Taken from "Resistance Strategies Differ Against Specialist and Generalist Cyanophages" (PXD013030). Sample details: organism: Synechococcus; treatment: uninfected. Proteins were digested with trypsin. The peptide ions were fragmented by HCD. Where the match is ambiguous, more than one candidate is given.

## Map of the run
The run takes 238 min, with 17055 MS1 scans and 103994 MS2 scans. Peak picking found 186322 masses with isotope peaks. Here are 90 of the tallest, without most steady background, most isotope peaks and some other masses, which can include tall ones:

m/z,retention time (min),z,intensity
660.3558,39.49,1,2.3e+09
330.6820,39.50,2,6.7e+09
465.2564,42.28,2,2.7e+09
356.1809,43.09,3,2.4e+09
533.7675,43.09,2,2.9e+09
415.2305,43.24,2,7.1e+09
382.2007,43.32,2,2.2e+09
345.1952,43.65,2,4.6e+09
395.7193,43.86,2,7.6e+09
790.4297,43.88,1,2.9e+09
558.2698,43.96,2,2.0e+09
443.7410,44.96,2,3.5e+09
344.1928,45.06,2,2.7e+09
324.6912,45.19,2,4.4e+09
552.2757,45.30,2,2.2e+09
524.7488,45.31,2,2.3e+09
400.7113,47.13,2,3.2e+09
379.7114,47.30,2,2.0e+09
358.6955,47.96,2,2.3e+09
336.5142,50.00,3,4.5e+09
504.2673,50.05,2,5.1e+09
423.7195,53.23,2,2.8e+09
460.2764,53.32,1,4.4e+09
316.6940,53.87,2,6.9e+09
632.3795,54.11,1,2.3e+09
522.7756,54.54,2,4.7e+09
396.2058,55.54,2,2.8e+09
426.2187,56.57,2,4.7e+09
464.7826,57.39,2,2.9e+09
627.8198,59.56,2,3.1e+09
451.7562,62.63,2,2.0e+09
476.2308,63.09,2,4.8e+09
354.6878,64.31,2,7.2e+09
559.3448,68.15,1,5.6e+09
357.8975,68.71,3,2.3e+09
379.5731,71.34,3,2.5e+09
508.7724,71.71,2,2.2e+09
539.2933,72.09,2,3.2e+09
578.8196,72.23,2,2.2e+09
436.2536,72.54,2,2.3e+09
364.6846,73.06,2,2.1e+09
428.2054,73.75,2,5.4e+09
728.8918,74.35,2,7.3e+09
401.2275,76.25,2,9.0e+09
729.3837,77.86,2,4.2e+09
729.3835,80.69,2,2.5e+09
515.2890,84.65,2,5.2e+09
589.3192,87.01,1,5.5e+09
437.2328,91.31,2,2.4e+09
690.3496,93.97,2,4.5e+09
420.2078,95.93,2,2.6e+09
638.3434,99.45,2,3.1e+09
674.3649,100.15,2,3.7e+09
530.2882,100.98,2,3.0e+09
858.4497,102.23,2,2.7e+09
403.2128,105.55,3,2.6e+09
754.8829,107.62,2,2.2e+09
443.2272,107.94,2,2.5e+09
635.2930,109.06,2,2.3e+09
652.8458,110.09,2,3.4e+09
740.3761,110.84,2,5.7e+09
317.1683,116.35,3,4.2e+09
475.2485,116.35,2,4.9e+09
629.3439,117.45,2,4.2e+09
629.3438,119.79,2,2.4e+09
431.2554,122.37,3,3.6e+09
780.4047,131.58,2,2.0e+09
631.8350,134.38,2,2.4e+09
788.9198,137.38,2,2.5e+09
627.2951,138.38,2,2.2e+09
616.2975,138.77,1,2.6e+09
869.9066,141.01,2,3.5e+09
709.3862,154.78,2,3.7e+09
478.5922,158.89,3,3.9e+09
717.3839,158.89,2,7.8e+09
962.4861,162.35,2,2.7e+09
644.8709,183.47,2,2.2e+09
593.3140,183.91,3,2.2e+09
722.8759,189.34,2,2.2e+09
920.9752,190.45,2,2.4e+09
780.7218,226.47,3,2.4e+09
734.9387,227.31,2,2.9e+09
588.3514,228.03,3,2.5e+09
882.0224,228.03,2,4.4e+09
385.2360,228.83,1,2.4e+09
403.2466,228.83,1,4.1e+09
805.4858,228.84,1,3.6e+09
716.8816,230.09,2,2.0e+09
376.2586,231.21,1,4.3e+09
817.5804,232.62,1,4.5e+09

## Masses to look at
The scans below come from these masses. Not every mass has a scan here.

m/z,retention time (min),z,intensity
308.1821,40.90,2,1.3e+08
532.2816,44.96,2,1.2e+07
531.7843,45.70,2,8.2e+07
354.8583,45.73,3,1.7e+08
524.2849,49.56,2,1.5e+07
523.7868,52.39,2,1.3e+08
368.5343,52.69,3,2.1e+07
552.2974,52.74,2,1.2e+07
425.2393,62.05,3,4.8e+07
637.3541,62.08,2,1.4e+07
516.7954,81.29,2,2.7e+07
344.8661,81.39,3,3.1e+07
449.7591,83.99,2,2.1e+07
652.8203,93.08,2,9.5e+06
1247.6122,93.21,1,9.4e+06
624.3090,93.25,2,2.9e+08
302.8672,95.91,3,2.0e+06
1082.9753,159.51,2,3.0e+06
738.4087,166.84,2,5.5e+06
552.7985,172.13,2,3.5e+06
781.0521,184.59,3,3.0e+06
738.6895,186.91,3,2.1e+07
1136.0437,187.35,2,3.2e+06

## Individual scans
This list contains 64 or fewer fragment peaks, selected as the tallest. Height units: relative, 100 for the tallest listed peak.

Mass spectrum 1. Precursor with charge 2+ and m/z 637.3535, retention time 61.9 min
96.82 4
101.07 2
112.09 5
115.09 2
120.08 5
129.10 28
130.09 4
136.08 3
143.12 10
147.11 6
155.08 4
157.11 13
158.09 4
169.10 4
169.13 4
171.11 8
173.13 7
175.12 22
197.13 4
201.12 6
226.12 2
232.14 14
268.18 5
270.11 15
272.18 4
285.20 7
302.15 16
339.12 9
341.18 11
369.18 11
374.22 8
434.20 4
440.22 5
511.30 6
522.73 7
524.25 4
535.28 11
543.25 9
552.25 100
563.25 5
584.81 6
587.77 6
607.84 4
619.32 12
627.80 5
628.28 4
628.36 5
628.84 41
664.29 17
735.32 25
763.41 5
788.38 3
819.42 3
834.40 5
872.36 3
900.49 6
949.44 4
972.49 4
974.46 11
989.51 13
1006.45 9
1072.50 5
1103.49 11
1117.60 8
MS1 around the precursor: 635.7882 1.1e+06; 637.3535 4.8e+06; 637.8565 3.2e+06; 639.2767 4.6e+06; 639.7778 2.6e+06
Fragment assignments: y1 175.12, y3 374.22, y6 763.41, y8 989.51, y9 1117.60, b2 285.20, b4 511.30, b7 900.49, y1-18 157.11, y1-17 158.09, y8-17 972.49, b2-17 268.18, precursor-18^2 628.36, precursor-17^2 628.84, Q immonium 101.07, R-17 immonium 112.09, F immonium 120.08
Match: RKPEFLEQAR - 99%
Probably mixed in: VAPGDVATESDGR, 2+, precursor 637.30. Ions: b2 171.11, y2 232.14, y4 434.20, b5 440.22, y5 563.25, y6 664.29, y7 735.32, y8 834.40, y10 1006.45, y11 1103.49

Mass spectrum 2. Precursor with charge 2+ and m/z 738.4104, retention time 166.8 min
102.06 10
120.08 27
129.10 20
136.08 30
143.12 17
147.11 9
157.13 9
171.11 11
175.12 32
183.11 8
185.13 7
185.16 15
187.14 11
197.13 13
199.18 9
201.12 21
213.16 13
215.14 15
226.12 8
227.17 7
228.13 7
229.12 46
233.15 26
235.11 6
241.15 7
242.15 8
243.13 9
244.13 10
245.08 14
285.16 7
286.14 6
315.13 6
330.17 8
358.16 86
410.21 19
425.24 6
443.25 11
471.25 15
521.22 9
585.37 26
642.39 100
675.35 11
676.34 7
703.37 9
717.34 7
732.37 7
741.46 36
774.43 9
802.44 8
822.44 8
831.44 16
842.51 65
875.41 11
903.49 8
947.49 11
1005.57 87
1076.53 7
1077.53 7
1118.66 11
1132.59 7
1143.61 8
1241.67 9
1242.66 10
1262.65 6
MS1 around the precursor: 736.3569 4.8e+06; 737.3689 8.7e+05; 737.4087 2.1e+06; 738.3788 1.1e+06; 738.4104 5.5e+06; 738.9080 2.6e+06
Fragment assignments: y1 175.12, y5 585.37, y6 642.39, y7 741.46, y8 842.51, y9 1005.57, y10 1118.66, b2 229.12, b3 358.16, b4 471.25, b6-18 717.34, a2 201.12, a3 330.17, a4 443.25, internal IT-28 187.14, internal IT-18 197.13, internal IT 215.14, internal EI 243.13, internal DE 245.08, internal DEIY 521.22, E immonium 102.06, Y immonium 136.08
Match: LDEIYTVGPITVR - 99%

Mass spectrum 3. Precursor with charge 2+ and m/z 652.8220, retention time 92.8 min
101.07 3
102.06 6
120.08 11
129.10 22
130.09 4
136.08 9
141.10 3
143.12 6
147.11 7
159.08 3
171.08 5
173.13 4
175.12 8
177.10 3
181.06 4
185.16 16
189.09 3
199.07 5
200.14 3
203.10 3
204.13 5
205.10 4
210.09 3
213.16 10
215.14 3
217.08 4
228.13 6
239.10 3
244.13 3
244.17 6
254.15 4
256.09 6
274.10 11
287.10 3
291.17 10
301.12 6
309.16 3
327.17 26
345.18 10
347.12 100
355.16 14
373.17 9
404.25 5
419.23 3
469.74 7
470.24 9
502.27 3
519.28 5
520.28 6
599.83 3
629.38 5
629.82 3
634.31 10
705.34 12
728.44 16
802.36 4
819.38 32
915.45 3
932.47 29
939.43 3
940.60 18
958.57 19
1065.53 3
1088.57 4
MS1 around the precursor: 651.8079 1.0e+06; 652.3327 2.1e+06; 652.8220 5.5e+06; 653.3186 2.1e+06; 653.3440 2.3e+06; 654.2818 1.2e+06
Fragment assignments: none
Match: no reliable match

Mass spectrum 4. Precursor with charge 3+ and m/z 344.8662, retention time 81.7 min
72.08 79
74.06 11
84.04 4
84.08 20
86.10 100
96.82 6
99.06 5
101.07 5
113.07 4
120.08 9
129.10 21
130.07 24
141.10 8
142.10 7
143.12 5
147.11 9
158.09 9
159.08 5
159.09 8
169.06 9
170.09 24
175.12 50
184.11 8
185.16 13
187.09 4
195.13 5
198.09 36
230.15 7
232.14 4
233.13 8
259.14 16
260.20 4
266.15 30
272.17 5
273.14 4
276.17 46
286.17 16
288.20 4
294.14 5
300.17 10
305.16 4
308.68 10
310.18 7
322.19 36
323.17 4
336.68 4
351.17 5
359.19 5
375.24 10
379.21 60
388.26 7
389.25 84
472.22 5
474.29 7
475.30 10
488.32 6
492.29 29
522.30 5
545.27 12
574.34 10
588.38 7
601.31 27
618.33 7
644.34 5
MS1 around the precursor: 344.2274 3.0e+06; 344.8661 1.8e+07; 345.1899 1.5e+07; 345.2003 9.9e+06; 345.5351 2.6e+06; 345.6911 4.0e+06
Fragment assignments: y1 175.12, y2 276.17, y3 389.25, y3^2 195.13, y4 488.32, b2 230.15, b3 359.19, b4 545.27, b4^2 273.14, b5 644.34, y1-17 158.09, y2-17 259.14, a1 74.06, V immonium 72.08, E-18 immonium 84.04, K-17 immonium 84.08, L/I immonium 86.10, W immonium 159.09
Match: TKEWVITR - 99%

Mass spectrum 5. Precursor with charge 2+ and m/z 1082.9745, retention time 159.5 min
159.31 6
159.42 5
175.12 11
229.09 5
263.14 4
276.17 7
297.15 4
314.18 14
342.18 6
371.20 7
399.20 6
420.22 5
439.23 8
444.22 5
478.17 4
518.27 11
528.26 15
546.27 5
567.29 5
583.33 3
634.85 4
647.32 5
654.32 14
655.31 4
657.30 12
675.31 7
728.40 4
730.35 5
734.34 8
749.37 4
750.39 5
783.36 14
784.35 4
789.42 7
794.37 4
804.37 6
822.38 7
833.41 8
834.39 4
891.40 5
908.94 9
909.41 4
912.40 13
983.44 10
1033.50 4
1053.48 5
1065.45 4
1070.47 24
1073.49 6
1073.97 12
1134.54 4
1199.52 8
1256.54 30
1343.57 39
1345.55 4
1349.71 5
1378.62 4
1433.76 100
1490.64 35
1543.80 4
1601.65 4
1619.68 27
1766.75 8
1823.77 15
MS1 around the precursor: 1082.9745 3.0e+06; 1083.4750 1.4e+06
Fragment assignments: y1 175.12, y2 276.17, y3 439.23, y4 567.29, y5 654.32, y6 783.36, y7 912.40, y8 983.44, y9 1070.47, y10 1199.52, y11 1256.54, y12 1343.57, y13 1490.64, y14 1619.68, y15 1766.75, y16 1823.77, b4 229.09, b5 342.18, b6 399.20, b7 546.27, b8 675.31, b9 822.38, b10 909.41, b7-18 528.26, b8-18 657.30, b9-18 804.37, b10-18 891.40, a5 314.18, a6 371.20, a7 518.27, a8 647.32, precursor-18^2 1073.97
Match: GGGGLGFEFSGESAEESQYTR - 99%

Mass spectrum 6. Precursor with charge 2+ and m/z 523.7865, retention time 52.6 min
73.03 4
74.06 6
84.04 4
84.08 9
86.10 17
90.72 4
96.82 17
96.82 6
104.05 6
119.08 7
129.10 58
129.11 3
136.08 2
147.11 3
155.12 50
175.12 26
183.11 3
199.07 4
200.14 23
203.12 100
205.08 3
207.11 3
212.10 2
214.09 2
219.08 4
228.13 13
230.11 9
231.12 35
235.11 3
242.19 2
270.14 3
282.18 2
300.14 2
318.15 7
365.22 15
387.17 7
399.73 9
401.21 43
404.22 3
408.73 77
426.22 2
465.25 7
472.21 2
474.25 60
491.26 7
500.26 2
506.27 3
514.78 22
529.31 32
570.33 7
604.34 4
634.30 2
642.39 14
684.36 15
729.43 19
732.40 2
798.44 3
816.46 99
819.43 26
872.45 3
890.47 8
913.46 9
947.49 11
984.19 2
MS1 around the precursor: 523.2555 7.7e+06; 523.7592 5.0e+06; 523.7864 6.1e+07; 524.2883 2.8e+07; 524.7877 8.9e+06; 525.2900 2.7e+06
Fragment assignments: y1 175.12, y3 401.21, y4 529.31, y5 642.39, y6^2 365.22, y7 816.46, y7^2 408.73, y8 947.49, y8^2 474.25, b2 231.12, b3 318.15, b8 872.45, y7-18 798.44, y7-18^2 399.73, y8-18^2 465.25, b3-18 300.14, b4-18 387.17, b5-18 500.26, a2 203.12, precursor-18^2 514.78, internal MS 219.08, internal LK 242.19, E-18 immonium 84.04, K-17 immonium 84.08, L/I immonium 86.10, M immonium 104.05
Match: VMSSLKPER - 99%

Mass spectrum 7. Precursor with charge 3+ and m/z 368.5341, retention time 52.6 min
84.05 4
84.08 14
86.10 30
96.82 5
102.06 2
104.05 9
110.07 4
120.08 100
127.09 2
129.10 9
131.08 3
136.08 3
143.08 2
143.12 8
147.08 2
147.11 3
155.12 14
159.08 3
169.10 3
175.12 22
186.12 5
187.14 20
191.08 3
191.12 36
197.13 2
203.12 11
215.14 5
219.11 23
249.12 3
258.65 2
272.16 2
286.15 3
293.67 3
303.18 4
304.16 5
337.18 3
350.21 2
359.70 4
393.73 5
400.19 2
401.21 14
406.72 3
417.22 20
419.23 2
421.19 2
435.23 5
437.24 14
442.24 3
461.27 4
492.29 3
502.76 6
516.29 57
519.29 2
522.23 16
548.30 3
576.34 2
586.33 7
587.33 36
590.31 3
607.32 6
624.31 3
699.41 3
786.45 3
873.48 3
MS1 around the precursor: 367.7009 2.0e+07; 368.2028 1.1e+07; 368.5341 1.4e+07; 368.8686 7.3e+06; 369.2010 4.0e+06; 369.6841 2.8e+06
Against scan 6, the neutral mass is about 57.02 Da heavier. Recurring here: that scan's y1 and y3. Moved by the same mass, divided by the ion's charge: scan 6's y4 to 586.33, y5 to 699.41, y6^2 to 393.73, y7 to 873.48, y7^2 to 437.24.
Fragment assignments: y1 175.12, y2 304.16, y3 401.21, y4 586.33, y4^2 293.67, y5 699.41, y5^2 350.21, y6 786.45, y6^2 393.73, y7 873.48, y7^2 437.24, y8^2 502.76, y2-18 286.15, a2 203.12, E-18 immonium 84.05, L/I immonium 86.10, E immonium 102.06, M immonium 104.05
Match: VMSSLK(+57.02)PER - 90%

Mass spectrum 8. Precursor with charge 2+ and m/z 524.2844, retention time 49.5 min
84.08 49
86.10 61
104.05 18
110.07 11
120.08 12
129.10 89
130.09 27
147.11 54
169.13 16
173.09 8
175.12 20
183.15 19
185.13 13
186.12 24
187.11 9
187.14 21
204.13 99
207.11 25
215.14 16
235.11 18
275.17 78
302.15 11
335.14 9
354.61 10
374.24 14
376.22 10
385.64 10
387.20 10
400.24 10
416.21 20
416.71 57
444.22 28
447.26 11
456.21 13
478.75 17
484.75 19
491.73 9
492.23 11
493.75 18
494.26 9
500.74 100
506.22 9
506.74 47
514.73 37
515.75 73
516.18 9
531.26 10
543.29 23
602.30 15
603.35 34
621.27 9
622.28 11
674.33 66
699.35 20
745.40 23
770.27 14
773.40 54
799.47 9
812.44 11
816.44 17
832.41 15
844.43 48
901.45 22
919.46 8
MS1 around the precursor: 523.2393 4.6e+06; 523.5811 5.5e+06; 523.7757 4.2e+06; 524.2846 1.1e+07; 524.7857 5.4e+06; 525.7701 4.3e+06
Fragment assignments: y1 147.11, y2 204.13, y3 275.17, y4 374.24, b4 444.22, b5 543.29, b6 674.33, b7 773.40, b7^2 387.20, b8 844.43, b9 901.45, y1-18 129.10, y1-17 130.09, y2-18 186.12, y2-17 187.11, a7 745.40, a8 816.44, K-17 immonium 84.08, M immonium 104.05
Match: RATDVMVAGK - 99%

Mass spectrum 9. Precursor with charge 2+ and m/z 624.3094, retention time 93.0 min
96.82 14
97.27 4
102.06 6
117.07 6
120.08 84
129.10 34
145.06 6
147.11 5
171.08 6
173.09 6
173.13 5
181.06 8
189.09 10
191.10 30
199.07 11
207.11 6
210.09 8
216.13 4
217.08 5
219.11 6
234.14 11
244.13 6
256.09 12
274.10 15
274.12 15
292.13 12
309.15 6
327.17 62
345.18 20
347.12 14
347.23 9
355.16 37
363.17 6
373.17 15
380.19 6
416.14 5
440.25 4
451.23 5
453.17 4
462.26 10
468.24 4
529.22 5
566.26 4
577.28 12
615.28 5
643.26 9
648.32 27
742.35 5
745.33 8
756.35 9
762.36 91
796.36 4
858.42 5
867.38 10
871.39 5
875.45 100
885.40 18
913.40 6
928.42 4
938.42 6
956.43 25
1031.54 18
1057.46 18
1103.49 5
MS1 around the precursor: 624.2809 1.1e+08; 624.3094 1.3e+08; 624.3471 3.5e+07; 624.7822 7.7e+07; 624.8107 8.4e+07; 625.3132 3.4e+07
Fragment assignments: y1 147.11, y2 234.14, y3 347.23, y4 462.26, y5 577.28, y6 648.32, y7 762.36, y8 875.45, y10 1031.54, b2 217.08, b3 274.10, b4 373.17, y1-18 129.10, y2-18 216.13, y7-17 745.33, y8-17 858.42, b2-18 199.07, b3-18 256.09, b4-18 355.16, b5-18 468.24, a1 102.06, a2 189.09, a4 345.18, internal SGV 244.13, internal NADD 416.14
Match: ESGVINADDLSK - 99%
Probably mixed in: GSFAELHEGETA, 2+, precursor 624.28. Ions: b2 145.06, y2 191.10, b3 292.13, b4 363.17, y6 643.26, b7 742.35, y7 756.35, y8 885.40, b9 928.42, y9 956.43, b10 1057.46

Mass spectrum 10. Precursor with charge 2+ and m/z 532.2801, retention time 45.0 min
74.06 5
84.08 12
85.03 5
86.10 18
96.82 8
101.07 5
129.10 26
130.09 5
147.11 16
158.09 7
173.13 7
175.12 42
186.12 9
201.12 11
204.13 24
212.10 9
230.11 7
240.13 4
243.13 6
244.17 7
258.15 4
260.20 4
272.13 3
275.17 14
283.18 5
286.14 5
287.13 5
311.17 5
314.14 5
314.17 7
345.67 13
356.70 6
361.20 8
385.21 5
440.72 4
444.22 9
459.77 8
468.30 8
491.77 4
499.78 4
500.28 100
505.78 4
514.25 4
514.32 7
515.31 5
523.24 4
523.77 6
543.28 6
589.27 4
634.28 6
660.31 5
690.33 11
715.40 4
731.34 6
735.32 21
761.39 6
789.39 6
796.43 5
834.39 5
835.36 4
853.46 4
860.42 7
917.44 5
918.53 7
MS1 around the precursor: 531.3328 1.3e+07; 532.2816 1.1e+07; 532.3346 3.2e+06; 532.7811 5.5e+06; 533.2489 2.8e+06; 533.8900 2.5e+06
Relative to scan 8, the neutral mass is about 15.99 Da heavier. The peaks in common include scan 8's b4, b5, y1, y2 and y3. Moved by the same mass: that scan's b6 to 690.33, b7 to 789.39, b8 to 860.42, b9 to 917.44.
Fragment assignments: y1 147.11, y2 204.13, y3 275.17, b4 444.22, b5 543.28, b6 690.33, b6^2 345.67, b7 789.39, b8 860.42, b9 917.44, y1-18 129.10, y1-17 130.09, y2-18 186.12, y3-17 258.15, b8-64 796.43, b9-64 853.46, a7 761.39, precursor-64^2 500.28, precursor-17^2 523.77, T immonium 74.06, K-17 immonium 84.08
Match: RATDVM(+15.99)VAGK - 99%
Probably mixed in: GATVTTEDGGR, 2+, precursor 532.25. Ions: y1 175.12, b3 230.11, y6 634.28, y7 735.32, y8 834.39

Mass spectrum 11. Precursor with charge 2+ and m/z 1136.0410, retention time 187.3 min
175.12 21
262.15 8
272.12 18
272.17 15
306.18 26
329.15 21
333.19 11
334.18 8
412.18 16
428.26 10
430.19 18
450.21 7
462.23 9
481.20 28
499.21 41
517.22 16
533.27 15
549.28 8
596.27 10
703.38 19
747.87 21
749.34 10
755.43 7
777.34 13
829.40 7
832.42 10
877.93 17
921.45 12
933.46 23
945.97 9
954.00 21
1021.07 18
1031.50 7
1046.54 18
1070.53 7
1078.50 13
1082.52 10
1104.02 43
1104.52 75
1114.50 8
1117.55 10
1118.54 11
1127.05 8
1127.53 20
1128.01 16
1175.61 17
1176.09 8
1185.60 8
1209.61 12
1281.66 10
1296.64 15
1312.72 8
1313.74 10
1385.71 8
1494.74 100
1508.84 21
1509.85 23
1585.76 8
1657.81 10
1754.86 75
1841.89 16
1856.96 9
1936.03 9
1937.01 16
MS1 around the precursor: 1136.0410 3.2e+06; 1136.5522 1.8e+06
Fragment assignments: y1 175.12, y2 262.15, y3 333.19, y4 462.23, y5 533.27, y7 703.38, y8 832.42, y9 933.46, y10 1046.54, y11 1209.61, y12 1296.64, y14 1494.74, y14^2 747.87, y15 1657.81, y15^2 829.40, y16 1754.86, y16^2 877.93, y17 1841.89, y17^2 921.45, b2 272.12, b3 329.15, b4 430.19, b5 517.22, b7 777.34, b4-18 412.18, b5-18 499.21, b6-18 596.27, a7 749.34, precursor-18^2 1127.05, precursor-17^2 1127.53
Match: (+57.02)-VDGTSPYPTSYLTEGLAEASR - 65%; VD(+57.02)GTSPYPTSYLTEGLAEASR - 10%
The peaks do not settle the modification site.

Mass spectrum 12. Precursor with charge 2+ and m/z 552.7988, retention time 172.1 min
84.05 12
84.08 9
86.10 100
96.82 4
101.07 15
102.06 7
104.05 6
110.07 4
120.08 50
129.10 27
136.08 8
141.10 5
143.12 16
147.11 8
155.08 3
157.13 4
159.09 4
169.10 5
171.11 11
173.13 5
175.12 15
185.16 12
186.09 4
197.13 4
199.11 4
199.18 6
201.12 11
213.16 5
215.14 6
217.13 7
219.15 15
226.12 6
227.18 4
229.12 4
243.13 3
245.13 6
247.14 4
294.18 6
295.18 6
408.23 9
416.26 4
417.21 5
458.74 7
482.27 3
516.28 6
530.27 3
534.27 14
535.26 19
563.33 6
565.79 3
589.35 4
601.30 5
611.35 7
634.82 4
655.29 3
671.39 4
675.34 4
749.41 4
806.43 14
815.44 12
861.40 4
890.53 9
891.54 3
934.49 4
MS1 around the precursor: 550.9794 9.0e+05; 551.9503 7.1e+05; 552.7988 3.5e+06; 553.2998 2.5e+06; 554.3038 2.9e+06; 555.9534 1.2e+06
Fragment assignments: y1 175.12, y3 416.26, y4 563.33, y5 749.41, y6 806.43, y7 934.49, b2 171.11, a2 143.12, Q-17 immonium 84.05, L/I immonium 86.10, Q immonium 101.07, F immonium 120.08, W immonium 159.09
Match: GLQGWFLQR - 99%

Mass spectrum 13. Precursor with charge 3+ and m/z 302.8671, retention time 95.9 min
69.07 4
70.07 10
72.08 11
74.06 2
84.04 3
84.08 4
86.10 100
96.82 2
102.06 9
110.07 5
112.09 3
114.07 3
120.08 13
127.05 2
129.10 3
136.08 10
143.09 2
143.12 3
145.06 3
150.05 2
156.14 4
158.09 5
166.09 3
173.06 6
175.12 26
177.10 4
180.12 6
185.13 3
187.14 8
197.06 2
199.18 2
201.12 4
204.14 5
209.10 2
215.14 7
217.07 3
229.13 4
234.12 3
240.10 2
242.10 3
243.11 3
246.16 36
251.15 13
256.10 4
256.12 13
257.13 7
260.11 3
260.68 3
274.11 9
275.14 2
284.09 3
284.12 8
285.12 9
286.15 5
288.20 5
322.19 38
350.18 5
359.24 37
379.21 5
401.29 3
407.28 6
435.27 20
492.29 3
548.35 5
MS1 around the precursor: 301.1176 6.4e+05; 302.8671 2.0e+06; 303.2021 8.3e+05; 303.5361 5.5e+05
Fragment assignments: y1 175.12, y2 246.16, y3 359.24, y3^2 180.12, b2 251.15, b3 322.19, b4 435.27, b5 548.35, y1-17 158.09, y2-17 229.13, a4 407.28, internal AL 185.13, internal HA 209.10, L/I immonium 86.10, H immonium 110.07, R-17 immonium 112.09
Match: LHALILAR - 99%

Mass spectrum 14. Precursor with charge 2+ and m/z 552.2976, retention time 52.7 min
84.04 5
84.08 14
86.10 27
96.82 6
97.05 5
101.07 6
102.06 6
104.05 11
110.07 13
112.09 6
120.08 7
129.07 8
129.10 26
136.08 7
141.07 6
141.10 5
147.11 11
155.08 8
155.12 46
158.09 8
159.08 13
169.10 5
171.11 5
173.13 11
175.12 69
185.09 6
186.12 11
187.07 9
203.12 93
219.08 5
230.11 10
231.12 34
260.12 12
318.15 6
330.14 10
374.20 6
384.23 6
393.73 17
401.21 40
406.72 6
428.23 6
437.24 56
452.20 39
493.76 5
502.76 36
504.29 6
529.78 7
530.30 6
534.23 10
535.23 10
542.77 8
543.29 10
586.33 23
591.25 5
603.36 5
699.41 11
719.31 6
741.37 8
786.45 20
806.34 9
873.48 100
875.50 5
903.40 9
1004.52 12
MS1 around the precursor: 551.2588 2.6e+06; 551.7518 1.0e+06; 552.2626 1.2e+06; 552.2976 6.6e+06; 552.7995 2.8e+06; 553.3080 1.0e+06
Same neutral mass as scan 7, at another charge and at about the same time. The peaks in common include scan 7's y3, y4, y5, y6, y6^2, y7, y7^2 and y8^2.
Fragment assignments: y1 175.12, y3 401.21, y4 586.33, y5 699.41, y6 786.45, y6^2 393.73, y7 873.48, y7^2 437.24, y8 1004.52, y8^2 502.76, b2 231.12, b3 318.15, y1-17 158.09, y7-18^2 428.23, y8-18^2 493.76, a2 203.12, precursor-18^2 543.29, internal MS 219.08, E-18 immonium 84.04, L/I immonium 86.10, E immonium 102.06, M immonium 104.05, R-17 immonium 112.09
Match: VMSSLK(+57.02)PER - 75%

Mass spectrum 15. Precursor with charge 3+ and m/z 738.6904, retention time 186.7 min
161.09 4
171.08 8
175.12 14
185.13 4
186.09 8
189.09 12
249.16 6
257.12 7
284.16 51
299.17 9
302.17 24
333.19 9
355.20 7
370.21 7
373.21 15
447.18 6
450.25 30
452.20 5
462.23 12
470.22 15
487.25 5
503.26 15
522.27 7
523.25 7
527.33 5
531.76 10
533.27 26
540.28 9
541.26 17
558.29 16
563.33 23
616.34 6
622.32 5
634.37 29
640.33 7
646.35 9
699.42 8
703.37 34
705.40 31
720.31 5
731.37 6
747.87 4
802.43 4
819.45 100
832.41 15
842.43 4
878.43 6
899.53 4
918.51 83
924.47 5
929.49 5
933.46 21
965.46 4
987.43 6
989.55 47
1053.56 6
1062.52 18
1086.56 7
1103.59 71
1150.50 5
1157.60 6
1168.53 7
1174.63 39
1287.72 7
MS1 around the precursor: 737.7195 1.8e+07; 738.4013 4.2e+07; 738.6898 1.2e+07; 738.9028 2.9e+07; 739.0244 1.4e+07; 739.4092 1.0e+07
Fragment assignments: y1 175.12, y3 333.19, y4 462.23, y5 533.27, y6 646.35, y7 703.37, y8 832.41, y9 933.46, y14^2 747.87, b11-18 1150.50
Match: VDGTSPYPTSYLTEGLAEASR - 99%

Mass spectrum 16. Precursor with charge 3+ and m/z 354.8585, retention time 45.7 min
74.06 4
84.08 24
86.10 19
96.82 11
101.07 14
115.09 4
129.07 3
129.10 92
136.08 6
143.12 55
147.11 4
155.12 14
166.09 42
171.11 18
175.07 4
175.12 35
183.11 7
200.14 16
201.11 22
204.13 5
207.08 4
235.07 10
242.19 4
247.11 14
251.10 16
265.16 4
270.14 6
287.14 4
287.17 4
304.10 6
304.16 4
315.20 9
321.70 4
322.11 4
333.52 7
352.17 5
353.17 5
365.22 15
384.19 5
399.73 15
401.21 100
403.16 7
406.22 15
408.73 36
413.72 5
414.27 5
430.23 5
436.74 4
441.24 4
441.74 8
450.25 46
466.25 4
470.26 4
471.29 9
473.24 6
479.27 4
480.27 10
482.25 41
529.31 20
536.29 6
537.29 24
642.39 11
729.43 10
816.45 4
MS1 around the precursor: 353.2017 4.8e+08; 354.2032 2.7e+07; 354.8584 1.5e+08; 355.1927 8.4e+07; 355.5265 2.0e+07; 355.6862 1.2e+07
Relative to scan 6, the neutral mass is about 16.00 Da heavier. Shared peaks include that scan's y1, y3, y4, y5, y6^2, y7 and y7^2. Shifted by that mass, divided by the ion's charge: scan 6's b2 to 247.11, y8^2 to 482.25.
Fragment assignments: y1 175.12, y2 304.16, y3 401.21, y3^2 201.11, y4 529.31, y4^2 265.16, y5 642.39, y5^2 321.70, y6 729.43, y6^2 365.22, y7 816.45, y7^2 408.73, y8^2 482.25, b2 247.11, y3-17 384.19, y7-18^2 399.73, y8-64^2 450.25, y8-18^2 473.24, b2-64 183.11, b3-64 270.14, b4-18 403.16, b5-64 470.26, precursor-64^3 333.52, internal SS 175.07, internal M(+15.99)S-28 207.08, internal M(+15.99)S 235.07, internal LK 242.19, internal M(+15.99)SS-18 304.10, internal M(+15.99)SS 322.11, K-17 immonium 84.08, L/I immonium 86.10
Match: VM(+15.99)SSLKPER - 99%

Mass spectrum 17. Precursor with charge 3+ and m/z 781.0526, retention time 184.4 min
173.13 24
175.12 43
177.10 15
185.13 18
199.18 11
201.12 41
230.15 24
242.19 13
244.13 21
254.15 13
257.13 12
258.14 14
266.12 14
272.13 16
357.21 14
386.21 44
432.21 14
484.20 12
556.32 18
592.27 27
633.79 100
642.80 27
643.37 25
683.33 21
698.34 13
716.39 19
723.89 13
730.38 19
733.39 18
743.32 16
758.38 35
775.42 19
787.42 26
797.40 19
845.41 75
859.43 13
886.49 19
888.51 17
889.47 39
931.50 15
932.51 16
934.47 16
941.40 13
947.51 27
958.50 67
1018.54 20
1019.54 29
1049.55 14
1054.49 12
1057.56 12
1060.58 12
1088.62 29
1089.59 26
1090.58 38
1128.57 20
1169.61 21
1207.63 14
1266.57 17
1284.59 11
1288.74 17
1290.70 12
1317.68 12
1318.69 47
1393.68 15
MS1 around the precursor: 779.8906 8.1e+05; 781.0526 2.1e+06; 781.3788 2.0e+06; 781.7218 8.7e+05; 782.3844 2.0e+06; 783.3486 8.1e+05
Fragment assignments: y1 175.12, y3 386.21, y5 556.32, y7 758.38, y8 845.41, y9 958.50, y10 1057.56, b7 743.32, b9 941.40, b10 1054.49, b11^2 592.27, b12 1284.59, b12^2 642.80, b12-18 1266.57, b12-18^2 633.79, b13-18^2 683.33, a1 177.10, internal SGL 258.14
Match: (+57.02)-FGGESHAPTLETVLSDSGLPNR - 30%; FGGESH(+57.02)APTLETVLSDSGLPNR - 30%; FGGE(+57.02)SHAPTLETVLSDSGLPNR - 5%
The peaks do not settle the modification site.

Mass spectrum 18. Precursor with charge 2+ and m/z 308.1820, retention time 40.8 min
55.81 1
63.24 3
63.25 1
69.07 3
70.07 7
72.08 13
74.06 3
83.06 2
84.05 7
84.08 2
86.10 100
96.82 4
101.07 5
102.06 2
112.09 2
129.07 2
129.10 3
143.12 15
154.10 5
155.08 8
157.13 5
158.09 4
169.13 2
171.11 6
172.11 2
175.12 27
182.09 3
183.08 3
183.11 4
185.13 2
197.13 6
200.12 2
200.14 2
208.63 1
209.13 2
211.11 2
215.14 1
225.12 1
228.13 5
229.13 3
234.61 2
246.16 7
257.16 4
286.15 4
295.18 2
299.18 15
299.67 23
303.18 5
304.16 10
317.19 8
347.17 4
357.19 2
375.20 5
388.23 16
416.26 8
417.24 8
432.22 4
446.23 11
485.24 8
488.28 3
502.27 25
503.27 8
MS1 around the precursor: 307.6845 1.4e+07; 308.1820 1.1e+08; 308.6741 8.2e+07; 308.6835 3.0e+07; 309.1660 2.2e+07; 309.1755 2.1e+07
Fragment assignments: none
Match: no reliable match

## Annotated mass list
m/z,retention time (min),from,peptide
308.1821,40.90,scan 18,unassigned
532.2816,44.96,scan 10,RATDVM(+15.99)VAGK
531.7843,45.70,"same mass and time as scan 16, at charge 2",VM(+15.99)SSLKPER
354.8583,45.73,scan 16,VM(+15.99)SSLKPER
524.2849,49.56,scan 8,RATDVMVAGK
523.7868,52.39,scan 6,VMSSLKPER
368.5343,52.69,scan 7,VMSSLK(+57.02)PER
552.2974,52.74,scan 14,VMSSLK(+57.02)PER (uncertain)
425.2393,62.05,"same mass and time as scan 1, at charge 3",RKPEFLEQAR
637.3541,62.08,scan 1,RKPEFLEQAR
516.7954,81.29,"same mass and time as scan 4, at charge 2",TKEWVITR
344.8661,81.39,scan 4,TKEWVITR
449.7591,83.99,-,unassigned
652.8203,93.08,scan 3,unassigned
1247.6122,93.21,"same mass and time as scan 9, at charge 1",ESGVINADDLSK
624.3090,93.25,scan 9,ESGVINADDLSK
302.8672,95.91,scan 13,LHALILAR
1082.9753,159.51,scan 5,GGGGLGFEFSGESAEESQYTR
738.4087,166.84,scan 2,LDEIYTVGPITVR
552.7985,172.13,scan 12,GLQGWFLQR
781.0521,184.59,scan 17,(+57.02)-FGGESHAPTLETVLSDSGLPNR (only a guess)
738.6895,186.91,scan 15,VDGTSPYPTSYLTEGLAEASR
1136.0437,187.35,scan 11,(+57.02)-VDGTSPYPTSYLTEGLAEASR (uncertain)